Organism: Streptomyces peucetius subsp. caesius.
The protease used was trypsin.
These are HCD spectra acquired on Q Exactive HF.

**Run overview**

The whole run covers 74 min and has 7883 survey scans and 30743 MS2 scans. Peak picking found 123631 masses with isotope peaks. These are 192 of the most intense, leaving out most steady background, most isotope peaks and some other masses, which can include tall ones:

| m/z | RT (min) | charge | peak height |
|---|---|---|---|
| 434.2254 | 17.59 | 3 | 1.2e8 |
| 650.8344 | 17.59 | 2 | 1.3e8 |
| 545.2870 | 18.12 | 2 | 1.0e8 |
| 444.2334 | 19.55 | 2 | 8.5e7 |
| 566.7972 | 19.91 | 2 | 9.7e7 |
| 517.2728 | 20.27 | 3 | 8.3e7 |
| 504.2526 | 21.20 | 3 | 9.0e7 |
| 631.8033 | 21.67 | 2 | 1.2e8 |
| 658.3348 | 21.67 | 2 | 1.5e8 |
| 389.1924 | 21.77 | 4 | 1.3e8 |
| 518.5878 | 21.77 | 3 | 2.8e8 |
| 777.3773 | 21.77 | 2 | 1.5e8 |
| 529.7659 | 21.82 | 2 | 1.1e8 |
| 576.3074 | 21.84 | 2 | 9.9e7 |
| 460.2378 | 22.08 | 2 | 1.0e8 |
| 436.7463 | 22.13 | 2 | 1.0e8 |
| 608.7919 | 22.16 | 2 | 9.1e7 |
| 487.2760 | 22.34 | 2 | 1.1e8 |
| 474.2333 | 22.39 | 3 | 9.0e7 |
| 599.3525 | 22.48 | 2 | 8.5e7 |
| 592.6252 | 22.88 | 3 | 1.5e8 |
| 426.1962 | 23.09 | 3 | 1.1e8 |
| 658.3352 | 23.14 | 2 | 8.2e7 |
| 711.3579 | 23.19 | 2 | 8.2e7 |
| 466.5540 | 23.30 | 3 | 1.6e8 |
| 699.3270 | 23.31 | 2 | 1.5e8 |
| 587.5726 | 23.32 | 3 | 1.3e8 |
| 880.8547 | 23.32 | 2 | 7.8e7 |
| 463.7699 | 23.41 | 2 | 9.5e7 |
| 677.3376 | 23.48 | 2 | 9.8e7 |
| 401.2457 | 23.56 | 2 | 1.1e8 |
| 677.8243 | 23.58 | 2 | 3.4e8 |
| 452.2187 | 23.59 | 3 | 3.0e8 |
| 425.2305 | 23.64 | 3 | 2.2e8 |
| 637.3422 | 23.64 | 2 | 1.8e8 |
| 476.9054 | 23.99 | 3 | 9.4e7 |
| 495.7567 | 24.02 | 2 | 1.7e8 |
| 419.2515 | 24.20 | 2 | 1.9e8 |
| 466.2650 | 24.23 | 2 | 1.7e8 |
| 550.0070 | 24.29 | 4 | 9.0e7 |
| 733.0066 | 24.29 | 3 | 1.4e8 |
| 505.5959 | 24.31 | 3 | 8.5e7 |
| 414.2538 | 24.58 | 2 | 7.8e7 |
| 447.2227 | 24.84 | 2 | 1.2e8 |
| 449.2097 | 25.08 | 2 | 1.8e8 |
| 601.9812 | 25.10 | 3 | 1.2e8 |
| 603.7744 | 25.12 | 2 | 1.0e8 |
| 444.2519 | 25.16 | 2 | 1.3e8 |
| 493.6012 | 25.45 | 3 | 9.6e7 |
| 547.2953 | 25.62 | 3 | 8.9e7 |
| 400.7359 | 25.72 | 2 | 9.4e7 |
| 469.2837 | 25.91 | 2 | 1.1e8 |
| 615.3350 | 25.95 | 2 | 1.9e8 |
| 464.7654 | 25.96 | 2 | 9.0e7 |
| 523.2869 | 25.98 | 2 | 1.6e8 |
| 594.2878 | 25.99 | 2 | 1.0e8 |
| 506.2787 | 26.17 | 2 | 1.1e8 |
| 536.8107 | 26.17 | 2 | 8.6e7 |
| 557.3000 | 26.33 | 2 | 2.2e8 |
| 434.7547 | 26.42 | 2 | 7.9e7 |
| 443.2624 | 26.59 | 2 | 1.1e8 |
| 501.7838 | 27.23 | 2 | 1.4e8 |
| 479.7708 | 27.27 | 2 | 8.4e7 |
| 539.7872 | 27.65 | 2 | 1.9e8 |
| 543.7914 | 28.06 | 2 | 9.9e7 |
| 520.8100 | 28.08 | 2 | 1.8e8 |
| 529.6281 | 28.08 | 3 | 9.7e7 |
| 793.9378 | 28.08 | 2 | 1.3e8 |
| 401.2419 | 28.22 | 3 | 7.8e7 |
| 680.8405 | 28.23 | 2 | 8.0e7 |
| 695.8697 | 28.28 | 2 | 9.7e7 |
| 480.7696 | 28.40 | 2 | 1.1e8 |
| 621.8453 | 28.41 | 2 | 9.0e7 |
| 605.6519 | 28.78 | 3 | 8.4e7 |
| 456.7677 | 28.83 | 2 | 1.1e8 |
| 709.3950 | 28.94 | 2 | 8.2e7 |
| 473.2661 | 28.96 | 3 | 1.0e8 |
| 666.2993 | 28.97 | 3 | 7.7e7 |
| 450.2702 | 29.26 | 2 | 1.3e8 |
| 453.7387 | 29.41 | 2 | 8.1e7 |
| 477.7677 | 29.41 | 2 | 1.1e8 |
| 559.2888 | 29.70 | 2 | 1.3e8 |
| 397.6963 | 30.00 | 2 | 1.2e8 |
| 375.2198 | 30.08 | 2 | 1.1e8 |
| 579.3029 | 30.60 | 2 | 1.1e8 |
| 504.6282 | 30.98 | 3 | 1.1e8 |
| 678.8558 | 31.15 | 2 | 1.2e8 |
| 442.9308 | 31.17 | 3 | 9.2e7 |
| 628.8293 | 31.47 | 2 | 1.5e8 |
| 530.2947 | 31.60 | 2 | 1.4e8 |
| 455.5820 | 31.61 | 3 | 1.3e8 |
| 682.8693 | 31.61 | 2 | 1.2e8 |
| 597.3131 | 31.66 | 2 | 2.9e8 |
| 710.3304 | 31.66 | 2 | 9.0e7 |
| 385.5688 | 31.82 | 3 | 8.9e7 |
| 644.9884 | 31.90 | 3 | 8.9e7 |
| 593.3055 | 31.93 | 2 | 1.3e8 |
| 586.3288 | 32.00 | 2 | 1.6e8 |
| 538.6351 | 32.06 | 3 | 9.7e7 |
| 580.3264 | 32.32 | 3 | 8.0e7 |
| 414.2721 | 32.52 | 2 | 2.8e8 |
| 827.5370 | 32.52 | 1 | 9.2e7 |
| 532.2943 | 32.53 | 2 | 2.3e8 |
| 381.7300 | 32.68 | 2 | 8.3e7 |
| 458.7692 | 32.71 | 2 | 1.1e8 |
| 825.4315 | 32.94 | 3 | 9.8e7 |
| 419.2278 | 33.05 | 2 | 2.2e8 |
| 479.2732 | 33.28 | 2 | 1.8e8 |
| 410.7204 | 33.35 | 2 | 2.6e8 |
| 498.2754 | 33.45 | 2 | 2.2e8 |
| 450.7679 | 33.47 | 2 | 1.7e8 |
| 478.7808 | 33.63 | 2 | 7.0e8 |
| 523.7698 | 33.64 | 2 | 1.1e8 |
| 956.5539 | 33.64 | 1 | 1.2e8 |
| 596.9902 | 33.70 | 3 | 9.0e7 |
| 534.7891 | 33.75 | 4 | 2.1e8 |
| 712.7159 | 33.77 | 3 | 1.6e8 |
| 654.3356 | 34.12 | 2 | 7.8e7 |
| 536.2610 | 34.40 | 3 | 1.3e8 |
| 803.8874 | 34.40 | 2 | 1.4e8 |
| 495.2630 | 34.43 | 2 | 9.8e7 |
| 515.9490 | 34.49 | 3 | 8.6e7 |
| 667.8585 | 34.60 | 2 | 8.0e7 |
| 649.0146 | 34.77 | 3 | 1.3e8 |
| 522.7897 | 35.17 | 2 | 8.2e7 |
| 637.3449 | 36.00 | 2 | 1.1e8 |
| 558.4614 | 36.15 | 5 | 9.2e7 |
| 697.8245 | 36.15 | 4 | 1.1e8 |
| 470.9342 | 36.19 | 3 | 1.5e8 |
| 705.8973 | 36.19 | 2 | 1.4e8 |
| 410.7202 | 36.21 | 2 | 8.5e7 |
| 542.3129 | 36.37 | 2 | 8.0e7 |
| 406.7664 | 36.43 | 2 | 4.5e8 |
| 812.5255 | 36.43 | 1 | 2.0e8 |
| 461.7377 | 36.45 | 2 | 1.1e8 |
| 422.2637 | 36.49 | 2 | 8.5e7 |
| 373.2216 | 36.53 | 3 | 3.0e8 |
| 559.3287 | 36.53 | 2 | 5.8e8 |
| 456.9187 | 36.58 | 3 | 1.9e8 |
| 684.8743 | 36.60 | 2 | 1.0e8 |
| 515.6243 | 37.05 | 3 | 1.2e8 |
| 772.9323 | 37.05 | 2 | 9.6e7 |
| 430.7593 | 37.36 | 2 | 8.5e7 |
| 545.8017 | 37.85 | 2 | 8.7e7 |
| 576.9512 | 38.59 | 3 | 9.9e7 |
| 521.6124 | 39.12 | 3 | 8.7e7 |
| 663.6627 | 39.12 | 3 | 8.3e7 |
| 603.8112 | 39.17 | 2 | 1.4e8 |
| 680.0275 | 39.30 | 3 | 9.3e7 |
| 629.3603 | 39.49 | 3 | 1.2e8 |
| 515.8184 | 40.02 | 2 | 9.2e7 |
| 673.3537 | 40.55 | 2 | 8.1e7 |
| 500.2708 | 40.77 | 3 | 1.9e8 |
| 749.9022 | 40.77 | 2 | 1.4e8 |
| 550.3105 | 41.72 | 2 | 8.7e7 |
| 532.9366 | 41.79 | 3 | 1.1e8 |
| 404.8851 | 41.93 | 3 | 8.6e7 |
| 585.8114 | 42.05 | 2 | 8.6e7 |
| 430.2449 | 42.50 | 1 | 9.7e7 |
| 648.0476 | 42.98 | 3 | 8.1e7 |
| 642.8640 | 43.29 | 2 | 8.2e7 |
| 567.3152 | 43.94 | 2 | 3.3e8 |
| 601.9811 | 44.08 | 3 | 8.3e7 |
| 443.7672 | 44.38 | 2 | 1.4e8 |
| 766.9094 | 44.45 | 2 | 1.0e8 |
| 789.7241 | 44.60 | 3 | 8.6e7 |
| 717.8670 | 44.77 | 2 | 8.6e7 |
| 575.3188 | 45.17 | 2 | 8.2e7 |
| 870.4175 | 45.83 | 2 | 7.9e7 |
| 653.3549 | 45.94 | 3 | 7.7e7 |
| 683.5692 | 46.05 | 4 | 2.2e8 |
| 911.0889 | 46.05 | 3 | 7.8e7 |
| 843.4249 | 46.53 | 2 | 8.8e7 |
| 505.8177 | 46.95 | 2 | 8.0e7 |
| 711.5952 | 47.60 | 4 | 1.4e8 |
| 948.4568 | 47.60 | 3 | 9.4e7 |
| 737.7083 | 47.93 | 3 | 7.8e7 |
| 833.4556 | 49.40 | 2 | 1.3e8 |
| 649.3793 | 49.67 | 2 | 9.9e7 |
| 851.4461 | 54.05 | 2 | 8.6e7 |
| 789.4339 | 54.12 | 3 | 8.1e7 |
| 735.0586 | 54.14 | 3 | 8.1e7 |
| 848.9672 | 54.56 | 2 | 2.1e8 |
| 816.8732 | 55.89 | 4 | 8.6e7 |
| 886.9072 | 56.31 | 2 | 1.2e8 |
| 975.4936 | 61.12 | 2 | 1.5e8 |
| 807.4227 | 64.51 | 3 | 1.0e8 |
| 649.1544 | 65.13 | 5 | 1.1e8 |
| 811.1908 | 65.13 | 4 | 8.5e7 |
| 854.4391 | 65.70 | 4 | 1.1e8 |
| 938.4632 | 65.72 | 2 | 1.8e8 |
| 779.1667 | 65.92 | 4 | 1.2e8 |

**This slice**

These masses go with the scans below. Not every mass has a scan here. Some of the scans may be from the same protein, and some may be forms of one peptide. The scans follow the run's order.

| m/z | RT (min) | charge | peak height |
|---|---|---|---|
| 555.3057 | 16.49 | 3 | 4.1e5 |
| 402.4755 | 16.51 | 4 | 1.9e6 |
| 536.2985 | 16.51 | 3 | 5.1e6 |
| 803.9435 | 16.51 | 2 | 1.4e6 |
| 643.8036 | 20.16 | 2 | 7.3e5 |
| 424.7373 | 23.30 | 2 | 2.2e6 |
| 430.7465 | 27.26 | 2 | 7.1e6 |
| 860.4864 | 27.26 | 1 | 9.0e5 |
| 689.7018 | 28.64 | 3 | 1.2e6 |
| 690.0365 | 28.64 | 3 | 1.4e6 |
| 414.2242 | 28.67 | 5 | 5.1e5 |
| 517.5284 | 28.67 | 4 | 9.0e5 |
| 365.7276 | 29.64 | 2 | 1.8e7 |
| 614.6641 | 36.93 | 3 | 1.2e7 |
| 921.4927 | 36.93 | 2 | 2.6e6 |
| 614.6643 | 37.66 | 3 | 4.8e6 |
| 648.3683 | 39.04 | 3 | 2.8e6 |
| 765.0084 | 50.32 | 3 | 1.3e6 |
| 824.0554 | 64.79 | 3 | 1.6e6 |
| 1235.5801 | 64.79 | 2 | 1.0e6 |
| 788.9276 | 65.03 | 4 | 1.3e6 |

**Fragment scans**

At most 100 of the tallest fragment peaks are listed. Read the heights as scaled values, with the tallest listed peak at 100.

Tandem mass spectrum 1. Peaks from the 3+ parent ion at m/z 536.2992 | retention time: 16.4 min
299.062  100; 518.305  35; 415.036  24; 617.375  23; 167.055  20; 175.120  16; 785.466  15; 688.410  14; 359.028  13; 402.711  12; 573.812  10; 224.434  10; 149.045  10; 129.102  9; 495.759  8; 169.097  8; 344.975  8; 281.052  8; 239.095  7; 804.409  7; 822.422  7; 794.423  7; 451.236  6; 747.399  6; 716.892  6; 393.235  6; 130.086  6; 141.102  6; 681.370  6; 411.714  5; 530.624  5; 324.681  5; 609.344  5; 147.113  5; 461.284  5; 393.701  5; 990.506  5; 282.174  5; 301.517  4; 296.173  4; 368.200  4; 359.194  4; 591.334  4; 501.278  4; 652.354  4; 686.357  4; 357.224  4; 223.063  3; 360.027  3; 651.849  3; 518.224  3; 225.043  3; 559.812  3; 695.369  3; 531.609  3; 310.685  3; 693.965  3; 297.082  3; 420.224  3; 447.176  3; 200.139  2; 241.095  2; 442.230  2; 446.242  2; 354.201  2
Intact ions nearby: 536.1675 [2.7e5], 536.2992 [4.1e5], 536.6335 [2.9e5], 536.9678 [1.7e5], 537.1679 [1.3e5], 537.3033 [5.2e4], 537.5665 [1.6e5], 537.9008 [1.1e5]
Likeliest peptide: ISRPHGSSPAVGSAKR [confident, 99%]
Ion assignments: 518.31 = y5, 617.38 = y6, 175.12 = y1, 785.47 = y8, 688.41 = y7, 402.71 = b8-H2O²⁺, 573.81 = b12²⁺, 495.76 = b10²⁺, 169.10 = internal-PA, 804.41 = b8-H2O, 822.42 = b8, 794.42 = a8, 451.24 = b9-H2O²⁺, 747.40 = y15²⁺, 716.89 = b15²⁺, 393.24 = y8²⁺, 141.10 = internal-PA-CO, 411.71 = b8²⁺, 530.62 = p-NH3³⁺, 324.68 = b6²⁺, 461.28 = y4, 990.51 = b10, 296.17 = b5²⁺, 368.20 = b7²⁺, 359.19 = b7-H2O²⁺, 591.33 = b5, 501.28 = y5-NH3, 357.22 = b3, 695.37 = y14-NH3²⁺, 200.14 = internal-AK

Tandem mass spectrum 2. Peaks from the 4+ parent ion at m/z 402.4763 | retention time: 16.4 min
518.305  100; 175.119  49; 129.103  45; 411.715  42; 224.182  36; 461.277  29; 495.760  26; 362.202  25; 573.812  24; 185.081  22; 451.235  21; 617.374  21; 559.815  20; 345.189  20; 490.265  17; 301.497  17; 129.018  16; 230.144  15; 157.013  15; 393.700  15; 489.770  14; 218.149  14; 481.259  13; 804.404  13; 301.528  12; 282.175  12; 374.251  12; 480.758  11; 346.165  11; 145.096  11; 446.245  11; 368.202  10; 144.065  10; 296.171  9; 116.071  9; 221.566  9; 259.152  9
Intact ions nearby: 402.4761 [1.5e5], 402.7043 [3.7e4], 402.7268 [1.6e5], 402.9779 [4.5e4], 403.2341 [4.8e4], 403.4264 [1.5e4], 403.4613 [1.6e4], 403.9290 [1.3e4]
The same neutral mass as scan 1, at another charge and at about the same time. The peaks in common include that scan's b5²⁺, b7²⁺, b8²⁺, b10²⁺, y1, y5 and y6.
Likeliest peptide: ISRPHGSSPAVGSAKR [confident, 99%]
Ion assignments: 518.31 = y5, 175.12 = y1, 411.72 = b8²⁺, 495.76 = b10²⁺, 451.24 = b9-H2O²⁺, 617.37 = y6, 230.14 = y7³⁺, 804.40 = b8-H2O, 374.25 = y3, 368.20 = b7²⁺, 296.17 = b5²⁺

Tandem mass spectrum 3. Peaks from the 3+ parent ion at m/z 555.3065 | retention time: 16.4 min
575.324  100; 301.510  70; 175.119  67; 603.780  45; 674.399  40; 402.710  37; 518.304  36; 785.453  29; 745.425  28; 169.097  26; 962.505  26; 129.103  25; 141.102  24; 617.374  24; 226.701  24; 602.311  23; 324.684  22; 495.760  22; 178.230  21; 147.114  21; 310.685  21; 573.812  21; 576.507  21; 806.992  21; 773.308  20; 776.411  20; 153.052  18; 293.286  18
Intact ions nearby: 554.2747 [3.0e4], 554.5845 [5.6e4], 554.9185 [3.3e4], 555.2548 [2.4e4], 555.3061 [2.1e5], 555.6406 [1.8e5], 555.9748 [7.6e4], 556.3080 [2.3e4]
Likeliest peptide: (cam)-ISRPHGSSPAVGSAKR [unlikely, 10%]; or ISRPH(cam)GSSPAVGSAKR [unlikely, 10%]; or ISRPHGSSPAVGSAK(cam)R [unlikely, 10%]
Too few site-determining ions to place the modification firmly.
Ion assignments for the first candidate: 175.12 = y1, 518.30 = y5, 785.45 = y8, 617.37 = y6, 602.31 = b12²⁺, 324.68 = b5²⁺, 573.81 = b11²⁺

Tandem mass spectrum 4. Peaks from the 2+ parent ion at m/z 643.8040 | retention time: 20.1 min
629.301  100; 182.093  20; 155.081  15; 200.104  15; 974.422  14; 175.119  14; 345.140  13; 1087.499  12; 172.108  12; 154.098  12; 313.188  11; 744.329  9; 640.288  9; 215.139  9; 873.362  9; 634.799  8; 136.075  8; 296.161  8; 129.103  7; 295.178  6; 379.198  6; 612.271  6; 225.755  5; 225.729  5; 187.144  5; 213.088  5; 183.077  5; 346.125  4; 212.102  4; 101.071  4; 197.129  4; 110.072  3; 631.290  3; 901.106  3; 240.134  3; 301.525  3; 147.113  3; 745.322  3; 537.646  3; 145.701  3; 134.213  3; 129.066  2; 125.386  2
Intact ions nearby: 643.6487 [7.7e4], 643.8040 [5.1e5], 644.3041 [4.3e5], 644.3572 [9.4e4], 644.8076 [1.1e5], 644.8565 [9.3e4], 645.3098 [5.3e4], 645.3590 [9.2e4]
Likeliest peptide: QALTEDPNNER [confident, 99%]
Ion assignments: 629.30 = y5, 182.09 = b2-H2O, 200.10 = b2, 974.42 = y8, 175.12 = y1, 1087.50 = y9, 172.11 = a2, 313.19 = b3, 744.33 = y6, 640.29 = b6-H2O, 215.14 = internal-LT, 873.36 = y7, 634.80 = p-H2O²⁺, 296.16 = b3-NH3, 295.18 = b3-H2O, 612.27 = y5-NH3, 187.14 = internal-LT-CO, 213.09 = internal-DP, 183.08 = b2-NH3, 346.13 = internal-TED, 212.10 = internal-PN, 101.07 = a1, 197.13 = internal-LT-H2O

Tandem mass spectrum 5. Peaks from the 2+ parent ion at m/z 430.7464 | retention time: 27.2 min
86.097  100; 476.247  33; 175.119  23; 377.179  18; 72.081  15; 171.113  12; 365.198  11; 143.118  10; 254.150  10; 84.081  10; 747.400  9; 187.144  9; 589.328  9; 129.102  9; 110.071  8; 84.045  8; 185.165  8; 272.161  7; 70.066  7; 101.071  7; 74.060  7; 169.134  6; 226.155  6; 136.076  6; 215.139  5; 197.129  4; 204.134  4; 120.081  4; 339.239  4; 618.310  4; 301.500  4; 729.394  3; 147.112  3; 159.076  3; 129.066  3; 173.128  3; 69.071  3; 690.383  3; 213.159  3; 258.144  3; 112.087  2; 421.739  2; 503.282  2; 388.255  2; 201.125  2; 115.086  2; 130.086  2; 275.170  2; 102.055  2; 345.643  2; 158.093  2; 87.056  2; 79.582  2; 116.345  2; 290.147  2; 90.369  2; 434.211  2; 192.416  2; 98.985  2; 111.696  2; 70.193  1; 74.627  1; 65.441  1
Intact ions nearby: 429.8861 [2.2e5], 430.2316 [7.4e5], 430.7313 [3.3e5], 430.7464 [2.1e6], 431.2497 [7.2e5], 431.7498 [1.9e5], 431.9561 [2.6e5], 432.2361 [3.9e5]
Likeliest peptide: IGTLVSDR [confident, 99%]
Ion assignments: 86.10 = imm. L/I, 476.25 = y4, 175.12 = y1, 377.18 = y3, 72.08 = imm. V, 171.11 = b2, 365.20 = y7-H2O²⁺, 143.12 = a2, 254.15 = b3-H2O, 747.40 = y7, 187.14 = internal-TL-CO, 589.33 = y5, 185.17 = internal-LV-CO, 272.16 = b3, 74.06 = imm. T, 215.14 = internal-TL, 197.13 = internal-TL-H2O, 729.39 = y7-H2O, 159.08 = internal-GT, 690.38 = y6, 213.16 = internal-LV, 112.09 = imm. R-NH3, 421.74 = p-H2O²⁺, 158.09 = y1-NH3, 290.15 = y2

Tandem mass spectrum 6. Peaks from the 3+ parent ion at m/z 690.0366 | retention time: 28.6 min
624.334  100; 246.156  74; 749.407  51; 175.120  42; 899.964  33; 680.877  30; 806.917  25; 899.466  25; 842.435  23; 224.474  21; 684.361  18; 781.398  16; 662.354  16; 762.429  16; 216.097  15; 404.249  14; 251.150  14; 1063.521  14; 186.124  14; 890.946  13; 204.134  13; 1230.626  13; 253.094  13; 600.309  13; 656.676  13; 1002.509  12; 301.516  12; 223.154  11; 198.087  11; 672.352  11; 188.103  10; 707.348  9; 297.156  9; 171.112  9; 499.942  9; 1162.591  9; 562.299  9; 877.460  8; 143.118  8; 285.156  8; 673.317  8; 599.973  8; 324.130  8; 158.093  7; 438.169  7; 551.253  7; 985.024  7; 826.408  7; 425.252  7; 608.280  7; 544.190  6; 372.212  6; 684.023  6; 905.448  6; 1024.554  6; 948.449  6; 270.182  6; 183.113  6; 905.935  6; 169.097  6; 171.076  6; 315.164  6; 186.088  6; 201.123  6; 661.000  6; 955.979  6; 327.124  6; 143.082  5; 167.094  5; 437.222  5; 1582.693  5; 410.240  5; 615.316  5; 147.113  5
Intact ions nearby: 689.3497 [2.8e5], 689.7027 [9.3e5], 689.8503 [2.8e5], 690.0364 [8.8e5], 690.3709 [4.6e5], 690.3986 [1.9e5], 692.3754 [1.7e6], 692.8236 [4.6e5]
Likeliest peptide: VGINADHLPVNRPHATEAR with an M+1 precursor [confident, 99%]
Ion assignments: 624.33 = y11²⁺, 246.16 = y2, 749.41 = y13²⁺, 175.12 = y1, 899.96 = y16²⁺ iso1, 680.88 = y12²⁺, 806.92 = y14²⁺, 899.47 = y16²⁺, 842.44 = y15²⁺, 684.36 = p-NH3³⁺ iso1, 781.40 = y7, 251.15 = internal-HL, 890.95 = y16-NH3²⁺, 1230.63 = y11-NH3, 253.09 = internal-DH, 600.31 = y16³⁺ iso1, 656.68 = y18³⁺, 223.15 = internal-HL-CO, 188.10 = y3²⁺, 707.35 = b7, 171.11 = internal-GI, 143.12 = internal-GI-CO, 285.16 = internal-GIN, 599.97 = y16³⁺, 324.13 = internal-ADH, 158.09 = y1-NH3, 684.02 = p-NH3³⁺, 270.18 = b3, 186.09 = internal-NA

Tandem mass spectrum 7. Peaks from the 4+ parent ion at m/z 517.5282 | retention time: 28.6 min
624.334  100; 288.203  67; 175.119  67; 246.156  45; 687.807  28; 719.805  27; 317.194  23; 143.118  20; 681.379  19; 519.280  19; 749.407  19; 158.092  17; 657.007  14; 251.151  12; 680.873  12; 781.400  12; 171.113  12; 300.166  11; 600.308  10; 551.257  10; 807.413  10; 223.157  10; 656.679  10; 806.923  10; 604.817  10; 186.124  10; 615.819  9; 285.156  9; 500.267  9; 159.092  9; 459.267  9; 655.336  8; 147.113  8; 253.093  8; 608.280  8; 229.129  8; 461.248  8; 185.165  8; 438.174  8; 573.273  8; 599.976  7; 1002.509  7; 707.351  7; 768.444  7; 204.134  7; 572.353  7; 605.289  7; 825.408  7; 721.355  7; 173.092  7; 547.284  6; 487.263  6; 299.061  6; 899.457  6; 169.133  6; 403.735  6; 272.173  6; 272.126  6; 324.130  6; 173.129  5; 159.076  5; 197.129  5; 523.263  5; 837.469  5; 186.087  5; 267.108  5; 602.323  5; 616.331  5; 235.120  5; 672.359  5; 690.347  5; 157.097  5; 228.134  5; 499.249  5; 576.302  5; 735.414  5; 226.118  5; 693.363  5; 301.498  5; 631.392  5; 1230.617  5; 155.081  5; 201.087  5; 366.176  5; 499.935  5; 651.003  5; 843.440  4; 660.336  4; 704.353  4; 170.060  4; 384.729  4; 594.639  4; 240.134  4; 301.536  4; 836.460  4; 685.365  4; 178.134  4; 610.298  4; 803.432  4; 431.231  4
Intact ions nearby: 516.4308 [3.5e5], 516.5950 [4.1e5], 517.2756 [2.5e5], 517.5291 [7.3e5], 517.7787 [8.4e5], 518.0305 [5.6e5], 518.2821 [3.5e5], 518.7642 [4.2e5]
Likeliest peptide: VGINADHLPVNRPHATEAR [confident, 99%]
Ion assignments: 624.33 = y11²⁺, 175.12 = y1, 246.16 = y2, 681.38 = y12²⁺ iso1, 749.41 = y13²⁺, 158.09 = y1-NH3, 657.01 = y18³⁺ iso1, 680.87 = y12²⁺, 781.40 = y7, 600.31 = y16³⁺ iso1, 656.68 = y18³⁺, 806.92 = y14²⁺, 615.82 = y11-NH3²⁺, 285.16 = internal-GIN, 500.27 = b10-NH3²⁺, 229.13 = y2-NH3, 438.17 = internal-NADH, 599.98 = y16³⁺, 707.35 = b7, 547.28 = y5, 899.46 = y16²⁺, 324.13 = internal-ADH, 672.36 = y12-NH3²⁺, 157.10 = b2, 1230.62 = y11-NH3, 366.18 = internal-DHL, 499.94 = y13³⁺

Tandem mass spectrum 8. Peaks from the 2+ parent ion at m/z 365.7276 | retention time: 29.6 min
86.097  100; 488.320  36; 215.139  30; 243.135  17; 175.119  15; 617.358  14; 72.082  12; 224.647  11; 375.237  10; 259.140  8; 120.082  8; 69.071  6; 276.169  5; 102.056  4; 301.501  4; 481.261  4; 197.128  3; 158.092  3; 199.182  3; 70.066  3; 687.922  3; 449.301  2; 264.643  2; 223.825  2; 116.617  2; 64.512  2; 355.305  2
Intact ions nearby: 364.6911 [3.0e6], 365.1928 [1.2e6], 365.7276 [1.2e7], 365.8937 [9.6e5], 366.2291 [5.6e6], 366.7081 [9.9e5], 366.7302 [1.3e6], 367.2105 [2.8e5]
Likeliest peptide: unknown

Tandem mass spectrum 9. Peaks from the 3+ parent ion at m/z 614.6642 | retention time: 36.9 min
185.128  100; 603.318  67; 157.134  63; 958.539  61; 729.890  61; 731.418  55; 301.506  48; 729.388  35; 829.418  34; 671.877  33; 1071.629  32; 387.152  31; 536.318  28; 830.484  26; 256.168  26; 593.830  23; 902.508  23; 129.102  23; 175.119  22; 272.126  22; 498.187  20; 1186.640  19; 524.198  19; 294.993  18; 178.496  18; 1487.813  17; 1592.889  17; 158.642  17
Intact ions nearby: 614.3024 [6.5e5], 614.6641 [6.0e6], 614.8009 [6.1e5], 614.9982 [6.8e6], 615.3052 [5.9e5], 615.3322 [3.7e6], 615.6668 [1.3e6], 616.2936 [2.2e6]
Likeliest peptide: LAAEN(deam)GVDLGAVKGTGVGGR [probable, 90%]
Ion assignments: 185.13 = b2, 603.32 = y7, 157.13 = a2, 958.54 = y11, 729.89 = y16²⁺ iso1, 731.42 = y8, 729.39 = y16²⁺, 829.42 = y18²⁺, 671.88 = y15²⁺, 1071.63 = y12, 387.15 = internal-AAEN(deam), 536.32 = y12²⁺, 830.48 = y9, 256.17 = b3, 593.83 = y13²⁺, 175.12 = y1, 272.13 = internal-AAE, 1186.64 = y13

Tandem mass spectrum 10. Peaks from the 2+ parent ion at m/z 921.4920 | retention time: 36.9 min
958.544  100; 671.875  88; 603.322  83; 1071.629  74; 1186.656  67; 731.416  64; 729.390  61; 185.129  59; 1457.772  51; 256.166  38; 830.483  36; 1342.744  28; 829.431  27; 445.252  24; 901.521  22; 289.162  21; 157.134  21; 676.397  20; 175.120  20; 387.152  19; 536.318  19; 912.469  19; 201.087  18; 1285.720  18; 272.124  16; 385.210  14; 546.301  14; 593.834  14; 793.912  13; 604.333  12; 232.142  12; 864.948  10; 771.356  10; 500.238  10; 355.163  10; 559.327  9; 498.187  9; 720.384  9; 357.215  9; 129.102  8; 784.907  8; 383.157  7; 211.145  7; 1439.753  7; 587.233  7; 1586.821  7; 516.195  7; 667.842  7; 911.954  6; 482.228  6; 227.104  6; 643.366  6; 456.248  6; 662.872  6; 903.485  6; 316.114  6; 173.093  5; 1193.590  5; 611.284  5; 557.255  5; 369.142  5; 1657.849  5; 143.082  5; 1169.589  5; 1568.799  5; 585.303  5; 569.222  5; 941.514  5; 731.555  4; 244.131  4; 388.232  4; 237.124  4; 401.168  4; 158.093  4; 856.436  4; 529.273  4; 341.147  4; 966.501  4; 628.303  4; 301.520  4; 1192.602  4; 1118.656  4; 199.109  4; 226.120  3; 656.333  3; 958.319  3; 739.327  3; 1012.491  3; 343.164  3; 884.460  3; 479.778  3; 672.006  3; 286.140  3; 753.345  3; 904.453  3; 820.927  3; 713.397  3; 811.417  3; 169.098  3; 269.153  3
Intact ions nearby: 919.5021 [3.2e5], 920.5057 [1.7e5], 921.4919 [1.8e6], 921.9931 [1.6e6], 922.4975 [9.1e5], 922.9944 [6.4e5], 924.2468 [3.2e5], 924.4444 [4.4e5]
The same neutral mass as scan 9, in a different charge state and at about the same time. Recurring here: that scan's y11, y12, y12²⁺, y13, y13²⁺, y15²⁺, y16²⁺ and y18²⁺.
Likeliest peptide: LAAEN(deam)GVDLGAVKGTGVGGR [confident, 99%]
Ion assignments: 958.54 = y11, 671.88 = y15²⁺, 603.32 = y7, 1071.63 = y12, 1186.66 = y13, 731.42 = y8, 729.39 = y16²⁺, 185.13 = b2, 1457.77 = y16, 256.17 = b3, 830.48 = y9, 1342.74 = y15, 829.43 = y18²⁺, 445.25 = y5, 901.52 = y10, 289.16 = y3, 157.13 = a2, 175.12 = y1, 387.15 = internal-AAEN(deam), 536.32 = y12²⁺, 201.09 = internal-AE, 1285.72 = y14, 272.12 = internal-AAE, 385.21 = b4, 546.30 = y6, 593.83 = y13²⁺, 793.91 = y17²⁺, 232.14 = y2, 864.95 = y19²⁺, 771.36 = b8, 500.24 = b5, 720.38 = y16-H2O²⁺, 357.22 = a4, 784.91 = y17-H2O²⁺, 1439.75 = y16-H2O, 1586.82 = y17, 482.23 = b5-H2O, 643.37 = y14²⁺, 662.87 = y15-H2O²⁺, 316.11 = internal-AEN(deam), 173.09 = internal-AE-CO, 557.26 = b6, 1657.85 = y18, 143.08 = internal-AA, 1568.80 = y17-H2O, 941.51 = y11-NH3, 388.23 = y4, 401.17 = internal-EN(deam)GV, 158.09 = y1-NH3, 856.44 = y19-NH3²⁺, 529.27 = y6-NH3, 656.33 = b7, 1012.49 = b11, 479.78 = y11²⁺, 286.14 = internal-DLG, 753.35 = b8-H2O

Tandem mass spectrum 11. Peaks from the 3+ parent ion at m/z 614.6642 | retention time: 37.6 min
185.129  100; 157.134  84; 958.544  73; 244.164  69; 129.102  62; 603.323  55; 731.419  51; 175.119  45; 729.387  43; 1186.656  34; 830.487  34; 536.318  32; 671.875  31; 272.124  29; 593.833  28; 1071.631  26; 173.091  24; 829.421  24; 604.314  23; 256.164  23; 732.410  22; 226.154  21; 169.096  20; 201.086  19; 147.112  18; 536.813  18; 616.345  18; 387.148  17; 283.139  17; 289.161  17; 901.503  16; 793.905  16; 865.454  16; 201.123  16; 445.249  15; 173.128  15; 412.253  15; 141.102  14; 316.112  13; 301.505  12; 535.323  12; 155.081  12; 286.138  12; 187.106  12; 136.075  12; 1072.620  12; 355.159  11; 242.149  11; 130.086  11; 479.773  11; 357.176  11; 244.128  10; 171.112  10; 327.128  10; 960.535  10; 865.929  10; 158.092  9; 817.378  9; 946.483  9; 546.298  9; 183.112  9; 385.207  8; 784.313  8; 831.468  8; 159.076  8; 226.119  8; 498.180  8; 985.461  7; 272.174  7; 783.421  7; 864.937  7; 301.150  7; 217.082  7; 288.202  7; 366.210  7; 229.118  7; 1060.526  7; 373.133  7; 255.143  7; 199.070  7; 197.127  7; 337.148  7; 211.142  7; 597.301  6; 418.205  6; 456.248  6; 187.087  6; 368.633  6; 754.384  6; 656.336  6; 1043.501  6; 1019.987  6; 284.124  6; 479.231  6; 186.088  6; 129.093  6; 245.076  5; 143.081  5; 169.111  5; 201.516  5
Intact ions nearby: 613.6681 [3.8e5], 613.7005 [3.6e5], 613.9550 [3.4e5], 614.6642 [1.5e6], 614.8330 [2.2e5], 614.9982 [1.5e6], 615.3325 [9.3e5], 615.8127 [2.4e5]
Same precursor as scan 9. Recurring here: scan 9's y11, y12, y12²⁺, y13, y13²⁺, y15²⁺, y16²⁺ and y18²⁺.
Likeliest peptide: LAAEN(deam)GVDLGAVKGTGVGGR [confident, 99%]
Ion assignments: 185.13 = b2, 157.13 = a2, 958.54 = y11, 603.32 = y7, 731.42 = y8, 175.12 = y1, 729.39 = y16²⁺, 1186.66 = y13, 830.49 = y9, 536.32 = y12²⁺, 671.88 = y15²⁺, 272.12 = internal-AAE, 593.83 = y13²⁺, 1071.63 = y12, 173.09 = internal-AE-CO, 829.42 = y18²⁺, 256.16 = b3, 201.09 = internal-AE, 387.15 = internal-AAEN(deam), 289.16 = y3, 793.91 = y17²⁺, 201.12 = internal-DL-CO, 445.25 = y5, 316.11 = internal-AEN(deam), 286.14 = internal-DLG, 242.15 = internal-LGA, 479.77 = y11²⁺, 357.18 = internal-DLGA, 171.11 = internal-LG, 158.09 = y1-NH3, 546.30 = y6, 385.21 = b4, 159.08 = internal-GT, 864.94 = y19²⁺, 217.08 = internal-EN(deam)-CO, 366.21 = y8²⁺, 229.12 = internal-DL, 373.13 = internal-AEN(deam)G, 656.34 = b7, 245.08 = internal-EN(deam), 143.08 = internal-AA

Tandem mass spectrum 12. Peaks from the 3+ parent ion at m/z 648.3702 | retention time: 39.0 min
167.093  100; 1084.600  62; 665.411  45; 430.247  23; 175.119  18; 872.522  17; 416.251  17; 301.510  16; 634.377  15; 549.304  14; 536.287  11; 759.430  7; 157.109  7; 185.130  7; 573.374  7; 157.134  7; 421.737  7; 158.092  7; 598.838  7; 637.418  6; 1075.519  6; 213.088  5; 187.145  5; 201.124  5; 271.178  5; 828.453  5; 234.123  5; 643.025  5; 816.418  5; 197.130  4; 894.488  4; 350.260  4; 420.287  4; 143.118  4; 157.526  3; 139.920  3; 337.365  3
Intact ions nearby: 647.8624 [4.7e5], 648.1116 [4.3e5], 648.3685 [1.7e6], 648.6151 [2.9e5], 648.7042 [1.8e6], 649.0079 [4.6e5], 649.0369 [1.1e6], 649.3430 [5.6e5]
Likeliest peptide: unknown

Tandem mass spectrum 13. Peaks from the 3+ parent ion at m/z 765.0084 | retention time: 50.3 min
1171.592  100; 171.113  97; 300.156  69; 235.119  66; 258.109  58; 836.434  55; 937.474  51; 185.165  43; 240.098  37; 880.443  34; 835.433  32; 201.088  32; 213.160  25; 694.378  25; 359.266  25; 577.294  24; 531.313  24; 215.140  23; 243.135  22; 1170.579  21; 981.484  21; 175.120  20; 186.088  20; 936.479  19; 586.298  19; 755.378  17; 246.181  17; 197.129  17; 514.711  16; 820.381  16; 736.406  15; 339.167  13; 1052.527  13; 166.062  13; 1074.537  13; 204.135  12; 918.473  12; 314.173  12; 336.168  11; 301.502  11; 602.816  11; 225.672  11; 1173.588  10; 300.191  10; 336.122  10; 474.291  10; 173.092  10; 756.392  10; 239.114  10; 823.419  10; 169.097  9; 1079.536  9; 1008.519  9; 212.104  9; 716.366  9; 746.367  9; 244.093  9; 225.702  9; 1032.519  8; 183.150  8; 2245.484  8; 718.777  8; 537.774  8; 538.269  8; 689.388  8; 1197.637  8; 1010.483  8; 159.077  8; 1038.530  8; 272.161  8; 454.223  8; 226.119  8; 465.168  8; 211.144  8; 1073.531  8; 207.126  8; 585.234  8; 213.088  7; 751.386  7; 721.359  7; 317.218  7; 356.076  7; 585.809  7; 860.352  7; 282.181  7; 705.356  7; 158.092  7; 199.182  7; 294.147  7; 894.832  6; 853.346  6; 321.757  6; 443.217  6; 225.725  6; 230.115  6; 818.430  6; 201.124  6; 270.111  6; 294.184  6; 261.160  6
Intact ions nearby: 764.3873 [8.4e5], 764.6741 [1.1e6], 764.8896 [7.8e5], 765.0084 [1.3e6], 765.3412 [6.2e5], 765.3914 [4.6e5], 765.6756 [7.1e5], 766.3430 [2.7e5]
Likeliest peptide: unknown

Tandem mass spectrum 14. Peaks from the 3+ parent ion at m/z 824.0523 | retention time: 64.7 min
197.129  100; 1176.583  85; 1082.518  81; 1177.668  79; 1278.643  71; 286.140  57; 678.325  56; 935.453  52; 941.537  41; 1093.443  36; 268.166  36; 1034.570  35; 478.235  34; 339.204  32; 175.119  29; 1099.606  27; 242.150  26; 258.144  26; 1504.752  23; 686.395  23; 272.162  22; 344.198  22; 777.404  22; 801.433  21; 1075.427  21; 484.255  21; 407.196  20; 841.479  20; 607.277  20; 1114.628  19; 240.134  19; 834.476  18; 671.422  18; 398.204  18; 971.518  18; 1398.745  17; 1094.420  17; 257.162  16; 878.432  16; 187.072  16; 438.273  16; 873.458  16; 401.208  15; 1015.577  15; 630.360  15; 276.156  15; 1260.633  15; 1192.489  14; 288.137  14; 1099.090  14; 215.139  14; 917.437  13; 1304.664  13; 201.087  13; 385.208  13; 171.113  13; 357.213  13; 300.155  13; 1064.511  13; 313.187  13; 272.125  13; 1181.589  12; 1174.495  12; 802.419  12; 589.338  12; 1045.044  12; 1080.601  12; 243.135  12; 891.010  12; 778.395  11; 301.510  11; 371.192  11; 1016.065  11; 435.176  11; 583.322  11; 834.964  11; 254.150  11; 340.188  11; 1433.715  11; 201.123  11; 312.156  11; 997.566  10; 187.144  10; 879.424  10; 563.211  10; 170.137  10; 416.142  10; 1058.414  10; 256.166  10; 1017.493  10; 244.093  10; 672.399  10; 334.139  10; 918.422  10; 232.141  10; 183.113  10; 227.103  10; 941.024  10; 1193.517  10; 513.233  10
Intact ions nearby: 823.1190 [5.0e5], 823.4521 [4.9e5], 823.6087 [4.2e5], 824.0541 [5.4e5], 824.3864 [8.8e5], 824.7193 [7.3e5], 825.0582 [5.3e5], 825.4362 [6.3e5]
Likeliest peptide: AGTSVDFDGNEVPVFGTVAEAMEK [probable, 90%]
Ion assignments: 1082.52 = y10, 1278.64 = y12, 935.45 = y9, 1093.44 = b11, 478.24 = y4, 258.14 = y2-H2O, 272.16 = internal-TVA, 344.20 = internal-PVF, 1075.43 = b11-H2O, 407.20 = y3, 607.28 = y5, 398.20 = b5-H2O, 878.43 = y8, 276.16 = y2, 1260.63 = y12-H2O, 917.44 = y9-H2O, 300.16 = internal-VAE, 1064.51 = y10-H2O, 272.13 = internal-AEA, 1181.59 = y11, 1174.50 = b12-H2O, 371.19 = internal-VAEA, 254.15 = internal-TVA-H2O, 416.14 = internal-DGNE, 918.42 = y9-NH3, 513.23 = b6-H2O

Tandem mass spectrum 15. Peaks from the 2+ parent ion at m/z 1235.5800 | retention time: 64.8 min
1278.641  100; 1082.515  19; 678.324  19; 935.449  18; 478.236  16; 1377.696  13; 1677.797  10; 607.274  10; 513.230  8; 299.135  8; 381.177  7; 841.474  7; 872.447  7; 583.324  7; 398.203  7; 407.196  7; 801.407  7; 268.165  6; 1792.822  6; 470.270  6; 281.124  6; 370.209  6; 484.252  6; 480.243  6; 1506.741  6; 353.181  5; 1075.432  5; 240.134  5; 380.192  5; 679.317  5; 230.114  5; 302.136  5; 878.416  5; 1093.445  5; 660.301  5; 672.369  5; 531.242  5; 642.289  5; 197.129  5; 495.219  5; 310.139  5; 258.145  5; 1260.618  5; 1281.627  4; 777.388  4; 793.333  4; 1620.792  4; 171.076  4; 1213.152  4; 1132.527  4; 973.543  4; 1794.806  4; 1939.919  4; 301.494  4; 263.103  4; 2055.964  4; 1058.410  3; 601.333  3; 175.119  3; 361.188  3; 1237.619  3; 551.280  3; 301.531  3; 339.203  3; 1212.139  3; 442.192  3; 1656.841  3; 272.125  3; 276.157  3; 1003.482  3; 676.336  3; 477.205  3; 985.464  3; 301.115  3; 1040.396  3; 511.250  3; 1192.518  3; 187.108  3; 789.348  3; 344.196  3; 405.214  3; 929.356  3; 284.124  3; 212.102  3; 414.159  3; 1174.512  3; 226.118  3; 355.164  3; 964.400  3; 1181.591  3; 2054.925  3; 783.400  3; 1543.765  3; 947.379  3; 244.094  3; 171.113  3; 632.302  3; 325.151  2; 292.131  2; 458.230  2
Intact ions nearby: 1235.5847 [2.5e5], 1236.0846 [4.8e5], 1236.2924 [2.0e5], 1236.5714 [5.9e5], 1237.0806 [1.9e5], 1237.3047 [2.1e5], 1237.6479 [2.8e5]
The same neutral mass as scan 14, at another charge and at about the same time. The peaks in common include that scan's y3, y4, y5, y8, y9, y10, y11 and y12.
Likeliest peptide: AGTSVDFDGNEVPVFGTVAEAMEK [confident, 99%]
Ion assignments: 1278.64 = y12, 1082.52 = y10, 678.32 = y6, 935.45 = y9, 478.24 = y4, 1377.70 = y13, 1677.80 = y16, 607.27 = y5, 513.23 = b6-H2O, 299.14 = b4-H2O, 398.20 = b5-H2O, 407.20 = y3, 1792.82 = b18, 1506.74 = y14, 1075.43 = b11-H2O, 230.11 = b3, 302.14 = internal-SVD, 878.42 = y8, 1093.45 = b11, 660.30 = b7-H2O, 531.24 = b6, 197.13 = internal-VP, 258.15 = y2-H2O, 1260.62 = y12-H2O, 777.39 = y7, 793.33 = b8, 1620.79 = y15, 1939.92 = y18, 263.10 = internal-DF, 601.33 = internal-PVFGTV, 272.13 = internal-AEA, 276.16 = y2, 301.12 = internal-GNE, 1192.52 = b12, 187.11 = internal-SV, 344.20 = internal-PVF, 405.21 = internal-VFGT, 284.12 = internal-SVD-H2O, 212.10 = b3-H2O, 1174.51 = b12-H2O, 964.40 = b10, 1181.59 = y11, 2054.93 = y19, 947.38 = b10-NH3, 244.09 = internal-NE, 171.11 = internal-VA

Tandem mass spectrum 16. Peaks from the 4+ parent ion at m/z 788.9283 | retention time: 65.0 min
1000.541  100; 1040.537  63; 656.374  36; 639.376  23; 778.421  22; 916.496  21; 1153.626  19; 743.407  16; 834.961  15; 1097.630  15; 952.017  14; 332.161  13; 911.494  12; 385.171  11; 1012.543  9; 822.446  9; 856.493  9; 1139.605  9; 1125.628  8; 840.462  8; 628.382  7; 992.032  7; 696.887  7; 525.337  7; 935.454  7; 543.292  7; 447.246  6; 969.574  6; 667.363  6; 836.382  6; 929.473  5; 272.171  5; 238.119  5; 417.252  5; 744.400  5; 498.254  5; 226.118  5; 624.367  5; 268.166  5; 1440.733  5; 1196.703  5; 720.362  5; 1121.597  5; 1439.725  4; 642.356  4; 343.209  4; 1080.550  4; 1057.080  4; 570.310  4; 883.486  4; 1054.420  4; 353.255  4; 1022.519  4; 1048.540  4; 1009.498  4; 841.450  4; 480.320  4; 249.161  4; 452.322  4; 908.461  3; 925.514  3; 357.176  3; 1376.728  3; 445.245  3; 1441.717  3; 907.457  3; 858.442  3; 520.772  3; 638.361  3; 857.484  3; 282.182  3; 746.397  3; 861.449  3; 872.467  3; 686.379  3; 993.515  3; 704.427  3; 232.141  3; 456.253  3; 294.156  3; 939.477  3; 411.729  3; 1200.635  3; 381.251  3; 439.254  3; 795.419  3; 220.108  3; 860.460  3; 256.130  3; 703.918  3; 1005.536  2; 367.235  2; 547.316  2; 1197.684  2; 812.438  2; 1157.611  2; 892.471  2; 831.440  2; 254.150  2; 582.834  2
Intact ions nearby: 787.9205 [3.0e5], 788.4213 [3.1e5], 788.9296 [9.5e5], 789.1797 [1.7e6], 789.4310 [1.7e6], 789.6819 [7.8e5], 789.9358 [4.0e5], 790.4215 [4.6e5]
Likeliest peptide: unidentified

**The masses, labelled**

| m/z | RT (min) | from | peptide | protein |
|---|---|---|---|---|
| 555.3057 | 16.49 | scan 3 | (cam)-ISRPHGSSPAVGSAKR (only a guess) | - |
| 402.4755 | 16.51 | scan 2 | ISRPHGSSPAVGSAKR | - |
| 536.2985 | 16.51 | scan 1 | ISRPHGSSPAVGSAKR | - |
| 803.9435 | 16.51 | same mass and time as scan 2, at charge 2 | ISRPHGSSPAVGSAKR | - |
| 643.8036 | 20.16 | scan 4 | QALTEDPNNER | - |
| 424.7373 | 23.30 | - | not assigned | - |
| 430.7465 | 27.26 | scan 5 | IGTLVSDR | pyrH |
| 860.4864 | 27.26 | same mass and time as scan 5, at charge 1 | IGTLVSDR | pyrH |
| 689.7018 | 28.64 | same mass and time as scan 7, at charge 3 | VGINADHLPVNRPHATEAR | - |
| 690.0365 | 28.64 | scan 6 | VGINADHLPVNRPHATEAR with an M+1 precursor | - |
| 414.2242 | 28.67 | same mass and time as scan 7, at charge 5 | VGINADHLPVNRPHATEAR | - |
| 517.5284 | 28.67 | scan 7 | VGINADHLPVNRPHATEAR | - |
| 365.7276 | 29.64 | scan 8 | not assigned | - |
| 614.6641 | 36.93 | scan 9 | LAAEN(deam)GVDLGAVKGTGVGGR | - |
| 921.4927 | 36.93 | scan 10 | LAAEN(deam)GVDLGAVKGTGVGGR | - |
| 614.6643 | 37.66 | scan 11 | LAAEN(deam)GVDLGAVKGTGVGGR | - |
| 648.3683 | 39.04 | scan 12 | not assigned | - |
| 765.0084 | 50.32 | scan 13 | not assigned | - |
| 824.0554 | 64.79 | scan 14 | AGTSVDFDGNEVPVFGTVAEAMEK | - |
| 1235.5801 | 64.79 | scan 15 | AGTSVDFDGNEVPVFGTVAEAMEK | - |
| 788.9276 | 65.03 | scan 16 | not assigned | - |